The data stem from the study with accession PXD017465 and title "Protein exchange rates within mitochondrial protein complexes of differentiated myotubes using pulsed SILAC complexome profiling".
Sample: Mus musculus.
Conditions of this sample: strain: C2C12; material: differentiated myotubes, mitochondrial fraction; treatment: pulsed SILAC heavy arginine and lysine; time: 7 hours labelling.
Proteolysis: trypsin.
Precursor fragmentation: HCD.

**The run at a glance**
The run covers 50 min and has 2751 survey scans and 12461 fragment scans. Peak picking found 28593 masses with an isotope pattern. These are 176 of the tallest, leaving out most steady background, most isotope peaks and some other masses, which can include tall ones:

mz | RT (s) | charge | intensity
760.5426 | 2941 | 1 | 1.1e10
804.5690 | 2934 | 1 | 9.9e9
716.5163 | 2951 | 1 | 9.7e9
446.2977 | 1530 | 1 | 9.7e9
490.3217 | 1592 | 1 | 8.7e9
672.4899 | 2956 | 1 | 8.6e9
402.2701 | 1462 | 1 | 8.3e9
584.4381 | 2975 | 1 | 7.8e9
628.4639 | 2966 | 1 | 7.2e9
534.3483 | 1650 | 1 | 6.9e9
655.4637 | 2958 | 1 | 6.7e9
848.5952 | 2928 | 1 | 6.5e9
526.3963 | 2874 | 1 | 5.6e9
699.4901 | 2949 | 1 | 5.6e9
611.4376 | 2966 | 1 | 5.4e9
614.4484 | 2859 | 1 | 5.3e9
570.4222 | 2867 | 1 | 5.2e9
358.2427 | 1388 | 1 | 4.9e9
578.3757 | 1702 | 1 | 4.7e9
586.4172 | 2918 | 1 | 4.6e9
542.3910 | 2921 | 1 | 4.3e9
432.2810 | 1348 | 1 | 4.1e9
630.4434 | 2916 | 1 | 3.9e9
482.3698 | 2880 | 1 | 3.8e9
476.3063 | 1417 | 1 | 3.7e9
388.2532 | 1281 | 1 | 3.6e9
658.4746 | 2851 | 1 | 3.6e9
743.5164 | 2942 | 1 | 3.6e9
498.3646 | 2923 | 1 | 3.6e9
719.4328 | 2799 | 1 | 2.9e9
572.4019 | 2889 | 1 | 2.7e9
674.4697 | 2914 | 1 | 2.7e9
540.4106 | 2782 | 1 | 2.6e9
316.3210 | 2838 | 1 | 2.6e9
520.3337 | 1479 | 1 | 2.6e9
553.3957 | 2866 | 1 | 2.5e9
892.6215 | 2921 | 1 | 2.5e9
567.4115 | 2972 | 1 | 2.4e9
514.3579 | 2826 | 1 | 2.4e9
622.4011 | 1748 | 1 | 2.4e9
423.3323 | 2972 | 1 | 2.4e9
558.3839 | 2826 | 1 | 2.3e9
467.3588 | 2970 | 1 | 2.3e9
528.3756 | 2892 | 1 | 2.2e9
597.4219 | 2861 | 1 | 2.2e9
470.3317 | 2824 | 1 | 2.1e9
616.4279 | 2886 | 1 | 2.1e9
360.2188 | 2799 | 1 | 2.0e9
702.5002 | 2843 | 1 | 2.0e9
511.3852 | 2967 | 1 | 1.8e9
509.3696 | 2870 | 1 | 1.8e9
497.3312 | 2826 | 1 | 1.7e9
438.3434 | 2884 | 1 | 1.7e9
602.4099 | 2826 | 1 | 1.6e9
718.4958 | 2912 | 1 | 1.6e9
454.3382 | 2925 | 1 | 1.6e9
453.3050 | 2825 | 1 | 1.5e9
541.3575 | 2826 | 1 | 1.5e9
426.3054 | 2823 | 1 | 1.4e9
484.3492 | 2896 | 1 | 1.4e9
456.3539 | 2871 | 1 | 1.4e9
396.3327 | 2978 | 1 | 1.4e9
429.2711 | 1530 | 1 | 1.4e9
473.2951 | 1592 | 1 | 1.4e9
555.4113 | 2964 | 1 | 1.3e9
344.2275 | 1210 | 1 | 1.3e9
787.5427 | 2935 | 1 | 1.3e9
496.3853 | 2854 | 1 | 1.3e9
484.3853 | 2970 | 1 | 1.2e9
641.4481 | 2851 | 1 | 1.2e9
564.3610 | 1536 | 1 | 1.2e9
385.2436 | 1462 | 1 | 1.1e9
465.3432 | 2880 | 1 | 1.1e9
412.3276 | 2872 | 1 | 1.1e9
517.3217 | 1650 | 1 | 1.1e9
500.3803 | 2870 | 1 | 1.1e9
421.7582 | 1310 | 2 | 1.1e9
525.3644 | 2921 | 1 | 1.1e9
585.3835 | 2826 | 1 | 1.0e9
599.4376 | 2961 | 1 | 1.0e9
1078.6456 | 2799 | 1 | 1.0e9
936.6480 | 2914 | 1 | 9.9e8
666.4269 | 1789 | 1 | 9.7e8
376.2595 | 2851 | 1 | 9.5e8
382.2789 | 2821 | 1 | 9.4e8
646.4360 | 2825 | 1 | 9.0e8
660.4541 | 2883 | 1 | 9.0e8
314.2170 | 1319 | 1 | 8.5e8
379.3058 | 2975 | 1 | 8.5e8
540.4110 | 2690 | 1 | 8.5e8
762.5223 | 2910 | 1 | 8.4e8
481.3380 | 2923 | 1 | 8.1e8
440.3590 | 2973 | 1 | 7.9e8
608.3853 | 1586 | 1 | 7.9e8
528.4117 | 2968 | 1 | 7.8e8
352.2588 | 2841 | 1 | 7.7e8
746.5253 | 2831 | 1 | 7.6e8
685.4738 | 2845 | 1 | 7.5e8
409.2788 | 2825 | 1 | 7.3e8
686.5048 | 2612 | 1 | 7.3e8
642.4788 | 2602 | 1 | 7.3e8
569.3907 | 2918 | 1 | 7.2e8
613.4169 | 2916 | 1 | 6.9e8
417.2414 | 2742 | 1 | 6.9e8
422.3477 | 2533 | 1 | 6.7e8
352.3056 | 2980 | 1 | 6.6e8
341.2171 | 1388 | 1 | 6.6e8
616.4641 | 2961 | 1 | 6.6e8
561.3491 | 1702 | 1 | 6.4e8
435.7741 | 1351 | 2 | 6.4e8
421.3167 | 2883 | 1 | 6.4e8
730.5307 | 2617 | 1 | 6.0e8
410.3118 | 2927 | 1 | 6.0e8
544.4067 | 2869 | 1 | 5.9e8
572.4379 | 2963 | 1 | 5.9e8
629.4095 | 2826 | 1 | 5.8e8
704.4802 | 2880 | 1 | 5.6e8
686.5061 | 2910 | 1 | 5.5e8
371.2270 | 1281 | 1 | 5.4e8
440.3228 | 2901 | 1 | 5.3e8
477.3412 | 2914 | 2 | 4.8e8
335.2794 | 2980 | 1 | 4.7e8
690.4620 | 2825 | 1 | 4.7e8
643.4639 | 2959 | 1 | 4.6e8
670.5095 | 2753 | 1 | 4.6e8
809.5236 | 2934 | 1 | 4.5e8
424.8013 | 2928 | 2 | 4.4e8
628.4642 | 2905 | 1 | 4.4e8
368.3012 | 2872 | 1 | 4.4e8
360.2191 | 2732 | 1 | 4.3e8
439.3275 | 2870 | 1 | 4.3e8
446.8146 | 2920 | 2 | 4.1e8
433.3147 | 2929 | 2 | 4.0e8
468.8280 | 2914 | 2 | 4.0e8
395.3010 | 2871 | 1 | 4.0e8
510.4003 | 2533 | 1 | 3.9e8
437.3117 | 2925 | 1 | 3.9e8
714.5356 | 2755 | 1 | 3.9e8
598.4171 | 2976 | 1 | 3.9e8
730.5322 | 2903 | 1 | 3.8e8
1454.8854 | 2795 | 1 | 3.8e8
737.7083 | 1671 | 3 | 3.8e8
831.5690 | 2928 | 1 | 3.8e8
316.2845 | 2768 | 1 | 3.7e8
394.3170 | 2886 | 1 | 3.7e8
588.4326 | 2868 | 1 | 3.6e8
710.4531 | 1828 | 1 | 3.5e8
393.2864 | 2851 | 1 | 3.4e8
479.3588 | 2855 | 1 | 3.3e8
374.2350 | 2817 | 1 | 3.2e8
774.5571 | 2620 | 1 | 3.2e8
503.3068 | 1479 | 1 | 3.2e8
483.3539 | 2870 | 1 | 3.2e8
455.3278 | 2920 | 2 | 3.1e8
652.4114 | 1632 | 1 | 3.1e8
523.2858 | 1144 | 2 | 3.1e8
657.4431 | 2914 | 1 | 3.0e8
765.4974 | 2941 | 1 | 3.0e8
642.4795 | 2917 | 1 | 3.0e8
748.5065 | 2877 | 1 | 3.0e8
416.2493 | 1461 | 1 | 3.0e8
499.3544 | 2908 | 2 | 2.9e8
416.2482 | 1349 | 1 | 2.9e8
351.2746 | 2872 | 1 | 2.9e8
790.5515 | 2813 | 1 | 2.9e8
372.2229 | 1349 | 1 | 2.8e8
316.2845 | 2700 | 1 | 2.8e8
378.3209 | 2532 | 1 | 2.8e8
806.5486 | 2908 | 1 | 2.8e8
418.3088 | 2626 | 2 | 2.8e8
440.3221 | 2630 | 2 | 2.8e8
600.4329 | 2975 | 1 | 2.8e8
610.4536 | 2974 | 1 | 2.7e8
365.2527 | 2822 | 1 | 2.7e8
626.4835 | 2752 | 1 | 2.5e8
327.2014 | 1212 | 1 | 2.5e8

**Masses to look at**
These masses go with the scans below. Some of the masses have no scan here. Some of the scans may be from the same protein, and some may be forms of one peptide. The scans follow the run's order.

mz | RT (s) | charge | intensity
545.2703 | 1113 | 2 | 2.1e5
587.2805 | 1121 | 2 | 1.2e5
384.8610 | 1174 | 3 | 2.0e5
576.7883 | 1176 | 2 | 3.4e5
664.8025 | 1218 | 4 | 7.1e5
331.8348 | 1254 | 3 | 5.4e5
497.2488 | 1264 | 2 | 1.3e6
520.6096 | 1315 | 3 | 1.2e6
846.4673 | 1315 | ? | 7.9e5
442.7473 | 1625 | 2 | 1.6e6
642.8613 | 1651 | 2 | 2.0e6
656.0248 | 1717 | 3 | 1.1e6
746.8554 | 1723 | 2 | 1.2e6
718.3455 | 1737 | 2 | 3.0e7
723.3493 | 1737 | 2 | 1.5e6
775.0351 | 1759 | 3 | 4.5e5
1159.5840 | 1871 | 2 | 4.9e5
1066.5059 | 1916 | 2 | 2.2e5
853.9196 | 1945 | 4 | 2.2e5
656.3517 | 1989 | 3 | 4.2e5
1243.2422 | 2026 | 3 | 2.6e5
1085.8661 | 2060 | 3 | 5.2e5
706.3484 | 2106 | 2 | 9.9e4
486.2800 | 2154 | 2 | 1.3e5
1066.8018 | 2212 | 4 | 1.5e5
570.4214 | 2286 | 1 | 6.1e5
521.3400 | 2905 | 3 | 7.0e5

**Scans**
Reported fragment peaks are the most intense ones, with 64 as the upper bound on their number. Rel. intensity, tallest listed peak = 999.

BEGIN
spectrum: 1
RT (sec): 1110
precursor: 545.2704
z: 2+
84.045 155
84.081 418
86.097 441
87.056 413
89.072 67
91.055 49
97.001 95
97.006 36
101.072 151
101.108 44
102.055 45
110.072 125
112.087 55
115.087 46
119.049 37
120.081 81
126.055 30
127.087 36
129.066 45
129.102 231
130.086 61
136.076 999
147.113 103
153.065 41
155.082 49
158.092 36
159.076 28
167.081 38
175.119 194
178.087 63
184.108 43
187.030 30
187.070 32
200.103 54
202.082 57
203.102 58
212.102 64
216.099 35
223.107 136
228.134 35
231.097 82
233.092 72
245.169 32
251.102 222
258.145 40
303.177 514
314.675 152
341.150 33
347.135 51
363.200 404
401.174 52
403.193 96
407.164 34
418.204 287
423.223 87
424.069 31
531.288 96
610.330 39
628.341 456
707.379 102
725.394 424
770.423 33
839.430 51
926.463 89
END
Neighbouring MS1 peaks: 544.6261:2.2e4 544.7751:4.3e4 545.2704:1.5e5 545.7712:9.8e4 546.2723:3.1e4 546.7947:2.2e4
Proposed sequence: not identified

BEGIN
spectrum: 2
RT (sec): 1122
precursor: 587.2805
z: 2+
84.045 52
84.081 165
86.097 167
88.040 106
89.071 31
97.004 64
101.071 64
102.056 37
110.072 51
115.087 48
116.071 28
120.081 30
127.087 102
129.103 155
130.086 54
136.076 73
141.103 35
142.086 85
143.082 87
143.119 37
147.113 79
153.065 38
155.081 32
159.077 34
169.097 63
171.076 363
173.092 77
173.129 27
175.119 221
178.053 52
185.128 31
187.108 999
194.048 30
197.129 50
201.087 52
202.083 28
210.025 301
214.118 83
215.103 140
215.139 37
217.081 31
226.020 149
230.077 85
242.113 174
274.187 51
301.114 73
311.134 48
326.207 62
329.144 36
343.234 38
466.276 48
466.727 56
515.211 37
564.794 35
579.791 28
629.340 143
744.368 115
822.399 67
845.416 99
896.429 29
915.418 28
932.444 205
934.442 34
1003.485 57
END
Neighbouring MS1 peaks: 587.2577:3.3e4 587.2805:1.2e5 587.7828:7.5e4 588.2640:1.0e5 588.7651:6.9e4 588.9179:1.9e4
Proposed sequence: [Formyl]-AAASTDYYKR [85%]
Source protein: Pyruvate dehydrogenase E1 component subunit alpha, somatic form, mitochondrial (Pdha1, P35486)
Explained peaks:
imm(K-NH3): 84.081
imm(D): 88.040
imm(Y): 136.076
a2: 143.082
b2-H2O: 153.065
b2: 171.076
y1: 175.119
a3: 214.118
b3: 242.113
b4-H2O: 311.134
b4: 329.144
y3: 466.276
y7(2+): 466.727
y4: 629.340
y5: 744.368
y6: 845.416
y7-NH3: 915.418
y7: 932.444
y8: 1003.485

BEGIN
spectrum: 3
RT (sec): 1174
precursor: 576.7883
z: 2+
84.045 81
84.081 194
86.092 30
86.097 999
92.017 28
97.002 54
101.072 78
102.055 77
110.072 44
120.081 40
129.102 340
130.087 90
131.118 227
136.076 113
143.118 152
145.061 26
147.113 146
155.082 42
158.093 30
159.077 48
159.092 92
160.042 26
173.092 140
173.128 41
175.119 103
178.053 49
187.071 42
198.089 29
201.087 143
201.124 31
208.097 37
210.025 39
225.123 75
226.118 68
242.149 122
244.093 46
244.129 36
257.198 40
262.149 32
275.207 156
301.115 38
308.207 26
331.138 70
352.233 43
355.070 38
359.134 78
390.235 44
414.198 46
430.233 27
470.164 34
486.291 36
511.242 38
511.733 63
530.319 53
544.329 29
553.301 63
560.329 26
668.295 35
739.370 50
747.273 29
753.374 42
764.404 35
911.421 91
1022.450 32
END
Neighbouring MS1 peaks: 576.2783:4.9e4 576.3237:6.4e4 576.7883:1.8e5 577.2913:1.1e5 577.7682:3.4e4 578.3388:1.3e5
Proposed sequence: IQD[Carbamidomethyl]WYDKK [90%]
Source protein: Keratin, type I cytoskeletal 9 (KRT9, P35527, Homo sapiens) (or a close relative), a common contaminant
Explained peaks:
imm(Q-NH3): 84.045
imm(K-NH3): 84.081
imm(L/I): 86.097
imm(Q): 101.072
y1-H2O: 129.102
y1-NH3: 130.087
imm(Y): 136.076
y1: 147.113
imm(W): 159.092
b2-NH3: 225.123
b2: 242.149
internal DK: 244.129
y2-H2O: 257.198
y2: 275.207
internal QD[Carbamidomethyl]: 301.115
internal D[Carbamidomethyl]W-CO: 331.138
internal D[Carbamidomethyl]W: 359.134
y3: 390.235
b3: 414.198
y7-H2O(2+): 511.242
y7-NH3(2+): 511.733
y4: 553.301
y5: 739.370
y6: 911.421
y7-NH3: 1022.450

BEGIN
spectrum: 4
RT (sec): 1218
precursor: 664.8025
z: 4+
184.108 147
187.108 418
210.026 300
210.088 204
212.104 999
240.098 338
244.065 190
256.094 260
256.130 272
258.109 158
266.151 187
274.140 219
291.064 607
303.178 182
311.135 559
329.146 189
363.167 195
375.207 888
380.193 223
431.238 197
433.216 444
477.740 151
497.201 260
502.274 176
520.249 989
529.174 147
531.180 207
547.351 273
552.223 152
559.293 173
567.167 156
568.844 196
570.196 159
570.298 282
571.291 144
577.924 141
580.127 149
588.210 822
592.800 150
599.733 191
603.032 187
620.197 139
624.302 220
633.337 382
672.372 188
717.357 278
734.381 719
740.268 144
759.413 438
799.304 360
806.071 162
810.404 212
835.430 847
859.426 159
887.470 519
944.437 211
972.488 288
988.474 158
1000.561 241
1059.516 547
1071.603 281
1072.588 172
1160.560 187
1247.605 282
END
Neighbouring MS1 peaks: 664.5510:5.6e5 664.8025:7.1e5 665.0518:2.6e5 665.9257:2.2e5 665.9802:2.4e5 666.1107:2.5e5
Proposed sequence: no peptide assigned

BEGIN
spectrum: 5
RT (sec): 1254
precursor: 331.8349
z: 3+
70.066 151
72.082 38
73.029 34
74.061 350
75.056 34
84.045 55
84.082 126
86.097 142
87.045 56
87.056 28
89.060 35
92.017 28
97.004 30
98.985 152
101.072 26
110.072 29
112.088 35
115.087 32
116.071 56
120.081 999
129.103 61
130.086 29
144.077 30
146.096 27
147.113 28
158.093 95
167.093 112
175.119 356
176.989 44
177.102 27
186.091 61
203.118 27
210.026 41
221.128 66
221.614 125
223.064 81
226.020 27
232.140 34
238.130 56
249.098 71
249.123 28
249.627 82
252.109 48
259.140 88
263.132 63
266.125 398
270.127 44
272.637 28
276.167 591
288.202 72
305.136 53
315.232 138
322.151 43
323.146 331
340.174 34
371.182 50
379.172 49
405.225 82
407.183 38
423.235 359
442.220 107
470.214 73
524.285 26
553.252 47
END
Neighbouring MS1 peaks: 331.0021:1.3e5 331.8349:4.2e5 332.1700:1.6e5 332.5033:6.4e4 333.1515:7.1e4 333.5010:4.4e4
Proposed sequence: AH[Carbamidomethyl]GFTFTR [40%]; [Carbamidomethyl]-AHGFTFTR [30%]
The site of the modification is ambiguous.
Source protein: Pyruvate dehydrogenase E1 component subunit alpha, somatic form, mitochondrial (Pdha1, P35486), if the peptide is right
Explained peaks for the leading candidate:
imm(T): 74.061
imm(H): 110.072
imm(R-NH3): 112.088
imm(F): 120.081
y1-NH3: 158.093
y1: 175.119
y3-H2O(2+): 203.118
internal FT-CO: 221.128
a2: 238.130
internal FT: 249.123
internal H[Carbamidomethyl]G: 252.109
y2-NH3: 259.140
b2: 266.125
y2: 276.167
b3-H2O: 305.136
b3: 323.146
y3-H2O: 405.225
y3: 423.235
a4: 442.220
b4: 470.214
y4: 524.285
b5-H2O: 553.252

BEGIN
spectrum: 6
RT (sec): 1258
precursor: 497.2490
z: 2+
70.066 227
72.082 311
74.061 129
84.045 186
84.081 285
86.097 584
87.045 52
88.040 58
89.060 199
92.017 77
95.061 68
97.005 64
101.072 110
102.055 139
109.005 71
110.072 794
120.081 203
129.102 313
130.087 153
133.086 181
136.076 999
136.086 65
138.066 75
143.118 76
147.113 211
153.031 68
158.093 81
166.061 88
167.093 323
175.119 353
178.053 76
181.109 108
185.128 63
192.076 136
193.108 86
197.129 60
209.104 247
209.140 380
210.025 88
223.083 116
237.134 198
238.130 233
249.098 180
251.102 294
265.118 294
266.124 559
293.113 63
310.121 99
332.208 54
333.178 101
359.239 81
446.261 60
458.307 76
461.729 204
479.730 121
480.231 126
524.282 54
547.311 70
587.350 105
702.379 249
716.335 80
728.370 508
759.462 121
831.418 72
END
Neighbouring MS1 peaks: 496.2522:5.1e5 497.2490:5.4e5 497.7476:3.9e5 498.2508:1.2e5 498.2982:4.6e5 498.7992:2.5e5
Proposed sequence: AH[Carbamidomethyl]GFTFTR [65%]
Source protein: Pyruvate dehydrogenase E1 component subunit alpha, somatic form, mitochondrial (Pdha1, P35486), if the peptide is right
Explained peaks:
imm(T): 74.061
imm(H): 110.072
imm(F): 120.081
y1-NH3: 158.093
y1: 175.119
a2: 238.130
b2: 266.124
y7(2+): 461.729
y4: 524.282
y6: 728.370

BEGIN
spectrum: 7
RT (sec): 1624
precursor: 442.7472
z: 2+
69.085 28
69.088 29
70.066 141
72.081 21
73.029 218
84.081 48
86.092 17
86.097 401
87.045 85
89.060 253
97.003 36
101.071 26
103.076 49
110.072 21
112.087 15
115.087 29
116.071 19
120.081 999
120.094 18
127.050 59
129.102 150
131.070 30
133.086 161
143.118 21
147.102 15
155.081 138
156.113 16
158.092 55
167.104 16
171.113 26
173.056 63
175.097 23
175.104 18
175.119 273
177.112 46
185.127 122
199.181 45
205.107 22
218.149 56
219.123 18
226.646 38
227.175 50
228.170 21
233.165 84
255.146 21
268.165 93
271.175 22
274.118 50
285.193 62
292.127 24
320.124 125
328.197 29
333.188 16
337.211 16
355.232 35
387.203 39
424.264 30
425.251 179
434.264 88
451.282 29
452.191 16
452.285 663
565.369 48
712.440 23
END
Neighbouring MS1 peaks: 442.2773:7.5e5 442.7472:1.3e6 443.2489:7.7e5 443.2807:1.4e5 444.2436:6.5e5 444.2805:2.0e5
Proposed sequence: GDFIPGLR[Label:13C(6)15N(4)] [98%]
Source protein: Pyruvate dehydrogenase E1 component subunit alpha, somatic form, mitochondrial (Pdha1, P35486)
Explained peaks:
imm(P): 70.066
imm(L/I): 86.097
imm(F): 120.081
internal GL-CO: 143.118
internal PG: 155.081
internal GL: 171.113
b2: 173.056
y1: 185.127
y4(2+): 226.646
internal IPG: 268.165
a3: 292.127
b3: 320.124
y3: 355.232
y4: 452.285
y5: 565.369
y6: 712.440

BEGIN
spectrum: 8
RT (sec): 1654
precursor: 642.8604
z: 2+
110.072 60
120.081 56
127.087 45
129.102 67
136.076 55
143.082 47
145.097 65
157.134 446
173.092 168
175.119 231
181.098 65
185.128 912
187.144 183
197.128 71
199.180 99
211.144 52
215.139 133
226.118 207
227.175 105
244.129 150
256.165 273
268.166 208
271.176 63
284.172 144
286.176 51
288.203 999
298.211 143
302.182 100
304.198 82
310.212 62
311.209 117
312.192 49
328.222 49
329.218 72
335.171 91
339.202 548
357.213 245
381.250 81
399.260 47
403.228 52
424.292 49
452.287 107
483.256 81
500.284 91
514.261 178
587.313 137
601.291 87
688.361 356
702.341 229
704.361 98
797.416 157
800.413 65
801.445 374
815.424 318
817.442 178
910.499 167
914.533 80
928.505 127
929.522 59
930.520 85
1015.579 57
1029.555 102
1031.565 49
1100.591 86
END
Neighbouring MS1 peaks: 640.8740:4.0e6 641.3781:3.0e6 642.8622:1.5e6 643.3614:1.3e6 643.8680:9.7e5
Proposed sequence: not identified

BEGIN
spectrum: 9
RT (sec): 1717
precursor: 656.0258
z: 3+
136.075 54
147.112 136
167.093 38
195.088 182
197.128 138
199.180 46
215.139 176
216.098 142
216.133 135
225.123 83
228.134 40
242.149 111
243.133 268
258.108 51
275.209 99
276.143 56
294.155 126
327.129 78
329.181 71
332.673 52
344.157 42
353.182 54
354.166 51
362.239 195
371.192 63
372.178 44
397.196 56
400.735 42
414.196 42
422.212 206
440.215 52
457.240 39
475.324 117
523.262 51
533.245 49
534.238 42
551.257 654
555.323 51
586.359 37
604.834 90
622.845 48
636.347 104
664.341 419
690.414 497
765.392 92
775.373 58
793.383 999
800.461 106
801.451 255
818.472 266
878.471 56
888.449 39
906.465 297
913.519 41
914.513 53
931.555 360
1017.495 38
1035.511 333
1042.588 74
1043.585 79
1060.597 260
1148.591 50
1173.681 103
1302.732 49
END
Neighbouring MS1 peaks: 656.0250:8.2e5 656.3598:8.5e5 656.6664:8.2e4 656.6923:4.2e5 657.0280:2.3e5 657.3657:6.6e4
Proposed sequence: HGVQELEIELQSQLSKK [99%]
Source protein: Keratin, type I cytoskeletal 9 (KRT9, P35527, Homo sapiens) (or a close relative), a common contaminant
Explained peaks:
y1: 147.112
a2: 167.093
b2: 195.088
internal EL-CO: 215.139
internal QS: 216.098
internal SK: 216.133
internal EL-H2O: 225.123
internal VQ: 228.134
internal LQ: 242.149
internal EL: 243.133
internal QE: 258.108
y2: 275.209
b3-H2O: 276.143
b3: 294.155
internal LQS: 329.181
b6(2+): 332.673
internal QSQ: 344.157
internal QEL-H2O: 353.182
internal ELE-H2O: 354.166
y3: 362.239
internal QEL: 371.192
internal ELE: 372.178
b7(2+): 397.196
y7-H2O(2+): 400.735
internal GVQE: 414.196
b4: 422.212
internal LQSQ: 457.240
y4: 475.324
a5: 523.262
b5-H2O: 533.245
b5: 551.257
y5-NH3: 586.359
a6: 636.347
b6: 664.341
y6: 690.414
a7: 765.392
b7-H2O: 775.373
b7: 793.383
y7-H2O: 800.461
y7-NH3: 801.451
y7: 818.472
a8: 878.471
b8-H2O: 888.449
b8: 906.465
y8: 931.555
b9-H2O: 1017.495
b9: 1035.511
y9-H2O: 1042.588
y9-H2O isotope: 1043.585
y9: 1060.597
b10: 1148.591
y10: 1173.681
y11: 1302.732

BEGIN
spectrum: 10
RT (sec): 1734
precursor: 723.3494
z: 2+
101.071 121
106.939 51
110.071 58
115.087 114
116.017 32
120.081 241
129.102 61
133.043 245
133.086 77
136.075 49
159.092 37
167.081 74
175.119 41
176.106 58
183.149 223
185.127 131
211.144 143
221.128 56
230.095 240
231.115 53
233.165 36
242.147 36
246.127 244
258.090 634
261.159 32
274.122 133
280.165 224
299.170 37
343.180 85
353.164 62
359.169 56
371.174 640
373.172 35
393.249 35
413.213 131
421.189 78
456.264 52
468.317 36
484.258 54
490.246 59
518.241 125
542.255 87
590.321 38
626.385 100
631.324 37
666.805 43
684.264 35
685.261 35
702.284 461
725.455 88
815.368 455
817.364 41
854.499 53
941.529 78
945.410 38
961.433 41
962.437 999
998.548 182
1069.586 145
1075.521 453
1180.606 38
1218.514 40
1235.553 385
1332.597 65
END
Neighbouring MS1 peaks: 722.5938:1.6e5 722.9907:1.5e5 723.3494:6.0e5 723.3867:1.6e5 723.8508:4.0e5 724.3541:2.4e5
Proposed sequence: LPC[Carbamidomethyl]IFIC[Carbamidomethyl]ENNR[Label:13C(6)15N(4)] [99%]
Source protein: Pyruvate dehydrogenase E1 component subunit alpha, somatic form, mitochondrial (Pdha1, P35486)
Explained peaks:
imm(F): 120.081
imm(C(cam)): 133.043
a2: 183.149
y1: 185.127
b2: 211.144
internal PC[Carbamidomethyl]-CO: 230.095
internal IF-CO: 233.165
internal C[Carbamidomethyl]I-CO: 246.127
internal PC[Carbamidomethyl]: 258.090
internal IF: 261.159
internal C[Carbamidomethyl]I: 274.122
y2: 299.170
a3: 343.180
b3-H2O: 353.164
b3: 371.174
y3: 413.213
internal C[Carbamidomethyl]IF: 421.189
a4: 456.264
b4: 484.258
internal PC[Carbamidomethyl]IF: 518.241
y4: 542.255
b5: 631.324
y10(2+): 666.805
y5-NH3: 685.261
y5: 702.284
y6: 815.368
y7-NH3: 945.410
y7: 962.437
y8: 1075.521
y9-NH3: 1218.514
y9: 1235.553
y10: 1332.597

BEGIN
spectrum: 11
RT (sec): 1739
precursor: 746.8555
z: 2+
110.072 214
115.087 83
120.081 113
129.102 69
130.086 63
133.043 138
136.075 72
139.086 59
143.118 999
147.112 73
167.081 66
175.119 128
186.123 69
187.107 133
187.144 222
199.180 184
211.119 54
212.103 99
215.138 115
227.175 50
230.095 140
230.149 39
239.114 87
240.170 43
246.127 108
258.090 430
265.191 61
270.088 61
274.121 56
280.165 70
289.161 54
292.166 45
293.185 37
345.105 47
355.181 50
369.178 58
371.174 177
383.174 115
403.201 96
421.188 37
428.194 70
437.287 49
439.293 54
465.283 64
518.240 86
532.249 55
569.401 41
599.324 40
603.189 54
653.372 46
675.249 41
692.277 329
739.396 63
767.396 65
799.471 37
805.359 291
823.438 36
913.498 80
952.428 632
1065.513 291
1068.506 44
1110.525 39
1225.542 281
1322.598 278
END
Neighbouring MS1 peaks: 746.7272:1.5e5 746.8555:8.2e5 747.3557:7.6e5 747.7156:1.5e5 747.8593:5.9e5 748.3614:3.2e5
Proposed sequence: [Carbamidomethyl]-LPC[Carbamidomethyl]IFIC[Carbamidomethyl]ENNR [90%]
Source protein: Pyruvate dehydrogenase E1 component subunit alpha, somatic form, mitochondrial (Pdha1, P35486)
Explained peaks:
imm(F): 120.081
imm(C(cam)): 133.043
a1: 143.118
y1: 175.119
internal PC[Carbamidomethyl]-CO: 230.095
a2: 240.170
internal C[Carbamidomethyl]I-CO: 246.127
internal PC[Carbamidomethyl]: 258.090
internal C[Carbamidomethyl]I: 274.121
y2: 289.161
internal PC[Carbamidomethyl]I: 371.174
y3: 403.201
internal C[Carbamidomethyl]IF: 421.188
b3: 428.194
internal PC[Carbamidomethyl]IF: 518.240
y4: 532.249
y5-NH3: 675.249
y5: 692.277
y6: 805.359
y7: 952.428
y8: 1065.513
y9: 1225.542
y10: 1322.598

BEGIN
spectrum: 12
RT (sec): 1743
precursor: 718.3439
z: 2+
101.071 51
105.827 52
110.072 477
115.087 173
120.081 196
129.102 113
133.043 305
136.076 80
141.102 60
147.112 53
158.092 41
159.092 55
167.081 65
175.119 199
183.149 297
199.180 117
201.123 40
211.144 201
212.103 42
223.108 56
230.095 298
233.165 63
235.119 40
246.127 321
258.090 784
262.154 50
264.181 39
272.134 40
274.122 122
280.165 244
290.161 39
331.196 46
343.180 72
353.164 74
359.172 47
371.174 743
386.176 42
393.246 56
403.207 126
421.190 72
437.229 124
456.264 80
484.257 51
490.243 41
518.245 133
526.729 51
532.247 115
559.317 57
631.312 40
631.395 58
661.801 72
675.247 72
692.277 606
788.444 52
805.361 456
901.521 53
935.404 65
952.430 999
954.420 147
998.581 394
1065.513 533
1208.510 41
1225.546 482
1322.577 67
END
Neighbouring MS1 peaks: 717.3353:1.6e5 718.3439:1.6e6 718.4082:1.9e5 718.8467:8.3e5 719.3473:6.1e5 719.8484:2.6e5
Relative to scan 11, this peptide measures about 57.02 Da lighter. Recurring here: that scan's y1, y3, y4, y5, y6, y7, y8 and y9. Moved by the same mass: that scan's b3 to 371.174.
Proposed sequence: LPC[Carbamidomethyl]IFIC[Carbamidomethyl]ENNR [99%]
Source protein: Pyruvate dehydrogenase E1 component subunit alpha, somatic form, mitochondrial (Pdha1, P35486)
Explained peaks:
imm(F): 120.081
imm(C(cam)): 133.043
y1-NH3: 158.092
y1: 175.119
a2: 183.149
b2: 211.144
internal PC[Carbamidomethyl]-CO: 230.095
internal C[Carbamidomethyl]I-CO: 246.127
internal PC[Carbamidomethyl]: 258.090
y2-NH3: 272.134
internal C[Carbamidomethyl]I: 274.122
a3: 343.180
b3-H2O: 353.164
b3: 371.174
y3-NH3: 386.176
y3: 403.207
internal C[Carbamidomethyl]IF: 421.190
a4: 456.264
b4: 484.257
internal PC[Carbamidomethyl]IF: 518.245
y4: 532.247
y10(2+): 661.801
y5-NH3: 675.247
y5: 692.277
y6: 805.361
y7-NH3: 935.404
y7: 952.430
y8: 1065.513
y9-NH3: 1208.510
y9: 1225.546

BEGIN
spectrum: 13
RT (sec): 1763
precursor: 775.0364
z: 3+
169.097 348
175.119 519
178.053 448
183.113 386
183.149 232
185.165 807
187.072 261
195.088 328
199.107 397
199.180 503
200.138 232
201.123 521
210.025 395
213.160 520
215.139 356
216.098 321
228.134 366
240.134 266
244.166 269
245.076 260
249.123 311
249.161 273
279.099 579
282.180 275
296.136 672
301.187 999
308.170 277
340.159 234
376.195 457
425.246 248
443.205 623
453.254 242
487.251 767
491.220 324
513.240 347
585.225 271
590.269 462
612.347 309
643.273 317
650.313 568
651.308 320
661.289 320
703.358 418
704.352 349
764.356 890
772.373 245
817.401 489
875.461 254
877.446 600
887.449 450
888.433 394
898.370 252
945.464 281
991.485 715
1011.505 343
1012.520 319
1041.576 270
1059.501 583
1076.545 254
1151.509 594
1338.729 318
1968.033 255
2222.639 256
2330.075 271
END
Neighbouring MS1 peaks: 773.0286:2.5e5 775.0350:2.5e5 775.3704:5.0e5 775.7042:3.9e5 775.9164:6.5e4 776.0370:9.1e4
Proposed sequence: TH[Carbamidomethyl]FFLNAGNLC[Carbamidomethyl]NLNYGEGPK [60%]; [Carbamidomethyl]-THFFLNAGNLC[Carbamidomethyl]NLNYGEGPK [10%]
The site of the modification is ambiguous.
Source protein: Sorting and assembly machinery component 50 homolog (Samm50, Q8BGH2), if the peptide is right
Explained peaks for the leading candidate:
y2: 244.166
b2: 296.136
y3: 301.187
b3: 443.205
y5: 487.251
b4: 590.269
y6: 650.313
b5: 703.358
y7: 764.356
b6: 817.401
y8: 877.446
b7: 888.433
b8: 945.464
y9: 991.485
b9: 1059.501
y10: 1151.509

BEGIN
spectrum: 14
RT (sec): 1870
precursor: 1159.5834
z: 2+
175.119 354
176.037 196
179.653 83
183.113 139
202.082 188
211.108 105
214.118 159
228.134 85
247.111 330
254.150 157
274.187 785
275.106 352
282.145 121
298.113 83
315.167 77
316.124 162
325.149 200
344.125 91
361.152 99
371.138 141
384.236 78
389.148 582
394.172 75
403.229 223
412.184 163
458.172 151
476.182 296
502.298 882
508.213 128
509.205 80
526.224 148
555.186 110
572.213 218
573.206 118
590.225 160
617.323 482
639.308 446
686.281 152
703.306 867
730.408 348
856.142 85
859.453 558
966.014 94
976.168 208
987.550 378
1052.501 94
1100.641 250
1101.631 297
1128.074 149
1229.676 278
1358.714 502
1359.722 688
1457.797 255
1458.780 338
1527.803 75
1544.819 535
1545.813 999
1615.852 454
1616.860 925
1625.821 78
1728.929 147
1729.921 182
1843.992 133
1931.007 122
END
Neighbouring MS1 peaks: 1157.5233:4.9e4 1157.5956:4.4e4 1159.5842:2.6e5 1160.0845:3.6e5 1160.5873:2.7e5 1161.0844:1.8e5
Proposed sequence: [Formyl]-M[Oxidation]VNSNLASVEELKEIDVEVR [90%]
Source protein: Pyruvate dehydrogenase E1 component subunit alpha, somatic form, mitochondrial (Pdha1, P35486)
Explained peaks:
y1: 175.119
b1: 176.037
internal NS: 202.082
b2-CH4SO: 211.108
internal VN: 214.118
internal NL: 228.134
a2: 247.111
y2: 274.187
b2: 275.106
internal NSN-H2O: 298.113
internal SNL: 315.167
internal NSN: 316.124
b3-CH4SO: 325.149
a3: 361.152
b3-H2O: 371.138
b3: 389.148
y3: 403.229
b4-CH4SO: 412.184
b4-H2O: 458.172
b4: 476.182
y4: 502.298
b5-CH4SO: 526.224
b5-H2O: 572.213
b5: 590.225
y5: 617.323
b6-CH4SO: 639.308
b6-NH3: 686.281
b6: 703.306
y6: 730.408
y7: 859.453
y8: 987.550
y9: 1100.641
y10: 1229.676
y11: 1358.714
y11 isotope: 1359.722
y12: 1457.797
y13-NH3: 1527.803
y13: 1544.819
y14: 1615.852
y15: 1728.929
y15 isotope: 1729.921

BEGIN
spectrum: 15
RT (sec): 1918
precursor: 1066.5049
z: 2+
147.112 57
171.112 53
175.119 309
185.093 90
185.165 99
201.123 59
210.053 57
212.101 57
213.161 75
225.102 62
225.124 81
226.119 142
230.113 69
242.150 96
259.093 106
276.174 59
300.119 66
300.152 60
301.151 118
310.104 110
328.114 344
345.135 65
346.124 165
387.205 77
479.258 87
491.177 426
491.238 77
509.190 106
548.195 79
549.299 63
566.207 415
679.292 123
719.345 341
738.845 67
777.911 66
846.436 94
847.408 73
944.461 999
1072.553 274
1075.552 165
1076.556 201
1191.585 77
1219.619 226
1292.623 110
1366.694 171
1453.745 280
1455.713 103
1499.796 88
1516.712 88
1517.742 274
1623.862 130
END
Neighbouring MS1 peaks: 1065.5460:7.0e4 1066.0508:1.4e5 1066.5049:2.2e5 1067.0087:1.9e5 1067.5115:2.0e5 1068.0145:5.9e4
Proposed sequence: [Formyl]-ETSYGLSFFKPQPGNFER [90%]
Source protein: Sorting and assembly machinery component 50 homolog (Samm50, Q8BGH2)
Explained peaks:
internal GL: 171.112
y1: 175.119
internal LS: 201.123
internal PQ: 226.119
b2: 259.093
b3-H2O: 328.114
b3: 346.124
b4-H2O: 491.177
b4: 509.190
b5-H2O: 548.195
b5: 566.207
b6: 679.292
y6: 719.345
y7: 847.408
y8: 944.461
y9: 1072.553
y10: 1219.619
y11: 1366.694
y12: 1453.745

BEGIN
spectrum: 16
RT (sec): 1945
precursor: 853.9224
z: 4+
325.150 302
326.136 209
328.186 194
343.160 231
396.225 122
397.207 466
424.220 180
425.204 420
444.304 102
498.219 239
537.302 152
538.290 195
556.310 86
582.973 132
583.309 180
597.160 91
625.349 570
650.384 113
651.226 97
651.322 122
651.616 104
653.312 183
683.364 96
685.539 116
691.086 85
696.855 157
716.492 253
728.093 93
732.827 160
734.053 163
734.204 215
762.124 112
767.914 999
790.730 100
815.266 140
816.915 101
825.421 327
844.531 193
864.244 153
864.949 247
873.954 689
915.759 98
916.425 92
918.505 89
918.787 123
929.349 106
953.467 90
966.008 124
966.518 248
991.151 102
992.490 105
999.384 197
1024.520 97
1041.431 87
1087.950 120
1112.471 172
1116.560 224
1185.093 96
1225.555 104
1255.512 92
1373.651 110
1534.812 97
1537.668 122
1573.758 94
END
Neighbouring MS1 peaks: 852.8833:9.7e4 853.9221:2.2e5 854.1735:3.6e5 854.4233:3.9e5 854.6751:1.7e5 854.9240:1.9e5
Proposed sequence: QVDVLIDTC[Carbamidomethyl]HGEDALPN[Deamidated]GLDVTFEVTELRR [90%]
Source protein: Sorting and assembly machinery component 50 homolog (Samm50, Q8BGH2)
Explained peaks:
b3-H2O: 325.150
b3-NH3: 326.136
internal DVL: 328.186
b3: 343.160
internal DALP: 397.207
b4-H2O: 424.220
b4-NH3: 425.204
y3: 444.304
internal PN[Deamidated]GLD: 498.219
b5-H2O: 537.302
b5-NH3: 538.290
y4-NH3: 556.310
y15(3+): 582.973
y15(3+) isotope: 583.309
y10(2+): 625.349
b6-H2O: 650.384
b13-H2O(2+): 732.827
y13(2+): 767.914
y14-NH3(2+): 816.915
y14(2+): 825.421
y15-H2O(2+): 864.949
y15(2+): 873.954
y24(3+): 915.759
y25(3+): 953.467
y17(2+): 966.008
y17(2+) isotope: 966.518
y26(3+): 991.151
y20(2+): 1116.560
y21(2+): 1185.093
y13: 1534.812

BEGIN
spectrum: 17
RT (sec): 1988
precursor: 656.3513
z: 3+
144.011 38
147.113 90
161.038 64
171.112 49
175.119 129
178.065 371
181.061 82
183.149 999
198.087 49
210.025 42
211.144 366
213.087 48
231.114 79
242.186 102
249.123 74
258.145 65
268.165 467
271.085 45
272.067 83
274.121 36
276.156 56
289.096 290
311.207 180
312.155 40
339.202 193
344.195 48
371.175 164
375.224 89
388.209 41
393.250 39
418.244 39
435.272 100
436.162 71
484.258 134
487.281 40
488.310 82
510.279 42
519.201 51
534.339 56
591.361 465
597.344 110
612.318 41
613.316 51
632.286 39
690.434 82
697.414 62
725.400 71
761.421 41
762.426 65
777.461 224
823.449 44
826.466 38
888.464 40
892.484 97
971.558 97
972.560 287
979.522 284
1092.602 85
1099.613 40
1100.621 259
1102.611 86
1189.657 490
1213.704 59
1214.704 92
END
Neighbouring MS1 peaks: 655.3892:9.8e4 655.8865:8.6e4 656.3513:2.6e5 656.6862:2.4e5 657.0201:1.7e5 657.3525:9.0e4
Proposed sequence: C[Carbamidomethyl]QFTLKPISDSVGVFLR [99%]
Source protein: Calcium uniporter protein, mitochondrial (Mcu, Q3UMR5)
Explained peaks:
y1: 175.119
b2-H2O: 271.085
b2-NH3: 272.067
b2: 289.096
y3-NH3: 418.244
y3: 435.272
b3: 436.162
b4-H2O: 519.201
y4: 534.339
y5: 591.361
b5-H2O: 632.286
y6: 690.434
y7: 777.461
b16-NH3(2+): 888.464
y8: 892.484
y9: 979.522
y10: 1092.602
y11: 1189.657

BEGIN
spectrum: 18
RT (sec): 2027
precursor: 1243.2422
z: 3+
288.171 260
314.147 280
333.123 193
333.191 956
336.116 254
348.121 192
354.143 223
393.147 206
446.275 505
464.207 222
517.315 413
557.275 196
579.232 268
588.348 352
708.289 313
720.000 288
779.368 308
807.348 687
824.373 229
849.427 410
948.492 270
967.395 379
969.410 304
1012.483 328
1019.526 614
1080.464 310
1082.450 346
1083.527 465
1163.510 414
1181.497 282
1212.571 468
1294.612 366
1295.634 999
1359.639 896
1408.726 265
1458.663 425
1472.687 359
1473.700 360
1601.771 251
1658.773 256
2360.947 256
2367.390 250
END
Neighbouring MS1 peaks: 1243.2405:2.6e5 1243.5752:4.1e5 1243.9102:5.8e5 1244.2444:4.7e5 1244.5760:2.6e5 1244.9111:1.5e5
Proposed sequence: YN[Deamidated]GKDEVC[Carbamidomethyl]LTLYGDGAANQGQIFEAYNM[Oxidation]AALWK [95%]
Source protein: Pyruvate dehydrogenase E1 component subunit alpha, somatic form, mitochondrial (Pdha1, P35486)
Explained peaks:
internal ANQ: 314.147
internal NM[Oxidation]A: 333.123
y2: 333.191
b3: 336.116
y3: 446.275
b4: 464.207
y4: 517.315
b5: 579.232
y5: 588.348
b6: 708.289
b7: 807.348
y7: 849.427
y8-CH4SO: 948.492
b8: 967.395
y8: 1012.483
y9-CH4SO: 1019.526
b9: 1080.464
y9: 1083.527
b10-H2O: 1163.510
b10: 1181.497
y10: 1212.571
b11: 1294.612
y11-CH4SO: 1295.634
y11: 1359.639
y12-CH4SO: 1408.726

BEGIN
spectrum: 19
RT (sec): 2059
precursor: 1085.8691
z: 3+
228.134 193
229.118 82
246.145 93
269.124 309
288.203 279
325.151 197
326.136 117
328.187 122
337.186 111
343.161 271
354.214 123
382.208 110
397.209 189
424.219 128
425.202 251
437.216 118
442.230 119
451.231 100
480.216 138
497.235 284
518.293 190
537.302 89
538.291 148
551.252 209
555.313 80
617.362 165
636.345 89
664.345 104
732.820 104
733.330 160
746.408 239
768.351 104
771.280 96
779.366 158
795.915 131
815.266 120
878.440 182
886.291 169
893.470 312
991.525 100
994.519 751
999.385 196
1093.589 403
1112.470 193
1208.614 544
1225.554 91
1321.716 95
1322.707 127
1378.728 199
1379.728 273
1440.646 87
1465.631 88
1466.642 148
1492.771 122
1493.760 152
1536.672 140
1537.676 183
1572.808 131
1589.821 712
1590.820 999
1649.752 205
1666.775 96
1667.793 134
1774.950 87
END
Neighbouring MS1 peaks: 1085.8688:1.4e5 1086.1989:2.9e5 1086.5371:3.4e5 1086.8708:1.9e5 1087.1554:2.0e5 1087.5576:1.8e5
Proposed sequence: QVDVLIDTC[Carbamidomethyl]HGEDALPNGLDVTFEVTELR [99%]
Source protein: Sorting and assembly machinery component 50 homolog (Samm50, Q8BGH2)
Explained peaks:
b2: 228.134
internal ID: 229.118
internal PNG: 269.124
y2: 288.203
b3-H2O: 325.151
b3-NH3: 326.136
internal DVL: 328.187
b3: 343.161
internal LPNG: 382.208
internal DALP: 397.209
b4-H2O: 424.219
b4-NH3: 425.202
b4: 442.230
internal PNGLD: 497.235
y4: 518.293
b5-H2O: 537.302
b5-NH3: 538.291
b5: 555.313
y5: 617.362
b13-H2O(2+): 732.820
y6: 746.408
b14-H2O(2+): 768.351
y7: 893.470
y8: 994.519
y9: 1093.589
y10: 1208.614
y11: 1321.716
y12: 1378.728
y12 isotope: 1379.728
b13-NH3: 1465.631
b13-NH3 isotope: 1466.642
y13: 1492.771
b14-NH3: 1536.672
b14-NH3 isotope: 1537.676
y14-NH3: 1572.808
y14: 1589.821
y14 isotope: 1590.820
b15-NH3: 1649.752
b15: 1666.775

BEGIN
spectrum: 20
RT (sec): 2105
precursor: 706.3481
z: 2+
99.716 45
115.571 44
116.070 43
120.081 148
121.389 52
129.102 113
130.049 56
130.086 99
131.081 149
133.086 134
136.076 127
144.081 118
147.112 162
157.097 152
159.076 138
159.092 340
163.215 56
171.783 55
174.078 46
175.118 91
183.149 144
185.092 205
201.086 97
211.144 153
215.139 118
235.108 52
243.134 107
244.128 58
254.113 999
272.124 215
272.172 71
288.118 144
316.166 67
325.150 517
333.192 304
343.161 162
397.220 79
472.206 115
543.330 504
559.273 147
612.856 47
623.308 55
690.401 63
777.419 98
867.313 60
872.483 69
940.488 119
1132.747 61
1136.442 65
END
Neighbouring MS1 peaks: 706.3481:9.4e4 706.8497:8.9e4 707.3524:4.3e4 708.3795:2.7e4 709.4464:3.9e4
Proposed sequence: [Formyl]-GVSAEYSFPLWK [85%]
Source protein: Sorting and assembly machinery component 50 homolog (Samm50, Q8BGH2)
Explained peaks:
imm(F): 120.081
y1-H2O: 129.102
y1-NH3: 130.086
internal SA-CO: 131.081
imm(Y): 136.076
y1: 147.112
a2: 157.097
internal SA: 159.076
imm(W): 159.092
internal PL-CO: 183.149
b2: 185.092
internal AE: 201.086
internal PL: 211.144
internal SF: 235.108
a3: 244.128
b3-H2O: 254.113
b3: 272.124
internal SAE: 288.118
y2-NH3: 316.166
b4-H2O: 325.150
y2: 333.192
b4: 343.161
internal PLW: 397.220
b5: 472.206
y4: 543.330
y5: 690.401
y6: 777.419
y7: 940.488

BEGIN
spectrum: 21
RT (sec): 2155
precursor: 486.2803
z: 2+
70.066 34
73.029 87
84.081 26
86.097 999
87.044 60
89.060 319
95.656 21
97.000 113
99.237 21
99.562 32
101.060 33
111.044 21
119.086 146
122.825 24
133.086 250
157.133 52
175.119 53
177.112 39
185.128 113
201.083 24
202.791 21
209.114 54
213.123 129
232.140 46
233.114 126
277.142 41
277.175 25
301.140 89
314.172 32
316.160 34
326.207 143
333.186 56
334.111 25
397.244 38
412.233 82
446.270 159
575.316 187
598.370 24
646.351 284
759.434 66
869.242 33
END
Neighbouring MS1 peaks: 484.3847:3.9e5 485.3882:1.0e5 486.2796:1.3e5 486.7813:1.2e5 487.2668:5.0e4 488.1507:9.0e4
Proposed sequence: [Formyl]-AILAELTGR [85%]
Source protein: Pyruvate dehydrogenase E1 component subunit alpha, somatic form, mitochondrial (Pdha1, P35486)
Explained peaks:
imm(L/I): 86.097
y1: 175.119
a2: 185.128
b2: 213.123
y2: 232.140
internal LAE: 314.172
y3-NH3: 316.160
b3: 326.207
y3: 333.186
b4: 397.244
y4: 446.270
y5: 575.316
y6: 646.351
y7: 759.434

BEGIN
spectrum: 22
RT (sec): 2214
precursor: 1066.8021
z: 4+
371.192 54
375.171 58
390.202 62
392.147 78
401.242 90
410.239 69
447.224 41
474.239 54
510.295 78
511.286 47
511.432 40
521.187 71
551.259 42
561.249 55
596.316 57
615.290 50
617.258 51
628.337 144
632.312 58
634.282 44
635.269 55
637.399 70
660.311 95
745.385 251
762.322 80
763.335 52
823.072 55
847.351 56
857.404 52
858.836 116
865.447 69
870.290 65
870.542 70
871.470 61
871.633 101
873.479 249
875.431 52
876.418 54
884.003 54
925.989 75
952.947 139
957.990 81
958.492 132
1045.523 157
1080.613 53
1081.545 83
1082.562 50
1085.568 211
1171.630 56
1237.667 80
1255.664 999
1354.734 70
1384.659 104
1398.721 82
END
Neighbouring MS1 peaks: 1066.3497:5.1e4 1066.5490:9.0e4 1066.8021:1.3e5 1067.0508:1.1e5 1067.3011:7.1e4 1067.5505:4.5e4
Proposed sequence: EDFELQLNKPLALDSVFSTSLWGGM[Oxidation]LVPIGDKPSSIADR at M+2 [90%]
Source protein: Sorting and assembly machinery component 50 homolog (Samm50, Q8BGH2)
Explained peaks:
internal ELQ: 371.192
internal GGM[Oxidation]L: 375.171
internal FEL: 390.202
b3: 392.147
internal PLALD: 510.295
internal PIGDK: 511.286
b4: 521.187
y12(2+): 628.337
b5: 634.282
y7: 745.385
b6: 762.322
b7-H2O: 857.404
y8: 873.479
y18-CH4SO(2+): 925.989
y18(2+): 957.990
y18(2+) isotope: 958.492
y10: 1045.523
y12-H2O: 1237.667
y12: 1255.664
y13: 1354.734
b12: 1398.721

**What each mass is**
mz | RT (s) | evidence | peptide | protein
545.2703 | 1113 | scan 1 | unknown | -
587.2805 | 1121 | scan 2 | [Formyl]-AAASTDYYKR | Pdha1
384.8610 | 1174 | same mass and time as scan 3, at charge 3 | IQD[Carbamidomethyl]WYDKK | KRT9 of Homo sapiens (or a close relative), a contaminant
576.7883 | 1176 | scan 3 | IQD[Carbamidomethyl]WYDKK | KRT9 of Homo sapiens (or a close relative), a contaminant
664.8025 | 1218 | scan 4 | unknown | -
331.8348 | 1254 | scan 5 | AH[Carbamidomethyl]GFTFTR (only a guess) | Pdha1, if the peptide is right
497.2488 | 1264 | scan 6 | AH[Carbamidomethyl]GFTFTR (uncertain) | Pdha1, if the peptide is right
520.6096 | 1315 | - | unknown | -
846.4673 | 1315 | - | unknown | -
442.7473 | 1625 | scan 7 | GDFIPGLR[Label:13C(6)15N(4)] | Pdha1
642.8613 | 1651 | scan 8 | unknown | -
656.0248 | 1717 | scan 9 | HGVQELEIELQSQLSKK | KRT9 of Homo sapiens (or a close relative), a contaminant
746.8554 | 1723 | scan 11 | [Carbamidomethyl]-LPC[Carbamidomethyl]IFIC[Carbamidomethyl]ENNR | Pdha1
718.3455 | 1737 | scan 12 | LPC[Carbamidomethyl]IFIC[Carbamidomethyl]ENNR | Pdha1
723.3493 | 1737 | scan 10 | LPC[Carbamidomethyl]IFIC[Carbamidomethyl]ENNR[Label:13C(6)15N(4)] | Pdha1
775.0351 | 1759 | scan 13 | TH[Carbamidomethyl]FFLNAGNLC[Carbamidomethyl]NLNYGEGPK (uncertain) | Samm50, if the peptide is right
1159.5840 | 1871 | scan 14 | [Formyl]-M[Oxidation]VNSNLASVEELKEIDVEVR | Pdha1
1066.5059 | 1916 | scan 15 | [Formyl]-ETSYGLSFFKPQPGNFER | Samm50
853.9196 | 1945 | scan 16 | QVDVLIDTC[Carbamidomethyl]HGEDALPN[Deamidated]GLDVTFEVTELRR | Samm50
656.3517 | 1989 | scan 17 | C[Carbamidomethyl]QFTLKPISDSVGVFLR | Mcu
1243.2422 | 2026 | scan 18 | YN[Deamidated]GKDEVC[Carbamidomethyl]LTLYGDGAANQGQIFEAYNM[Oxidation]AALWK | Pdha1
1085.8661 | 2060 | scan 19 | QVDVLIDTC[Carbamidomethyl]HGEDALPNGLDVTFEVTELR | Samm50
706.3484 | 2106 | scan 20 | [Formyl]-GVSAEYSFPLWK | Samm50
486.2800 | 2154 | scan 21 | [Formyl]-AILAELTGR | Pdha1
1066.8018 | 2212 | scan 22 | EDFELQLNKPLALDSVFSTSLWGGM[Oxidation]LVPIGDKPSSIADR at M+2 | Samm50
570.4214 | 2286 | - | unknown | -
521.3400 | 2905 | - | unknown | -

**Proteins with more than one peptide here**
- Scans 2, 7, 10, 11, 12, 14, 18 and 21: 6 peptides of Pyruvate dehydrogenase E1 component subunit alpha, somatic form, mitochondrial (Pdha1, P35486). These scans cover residues 133-141, 183-226, 236-253 and 324-343 of its 390 residues. Scans 5 and 6 may belong here too.
- Scans 3 and 9: 2 peptides of Keratin, type I cytoskeletal 9 (KRT9, P35527, Homo sapiens), a common contaminant. These scans cover residues 185-192 and 375-391 of its 623 residues.
- Scans 15, 16, 19, 20 and 22: 5 peptides of Sorting and assembly machinery component 50 homolog (Samm50, Q8BGH2). These scans cover residues 98-127, 169-186, 210-221 and 298-336 of its 469 residues. Scan 13 may belong here too.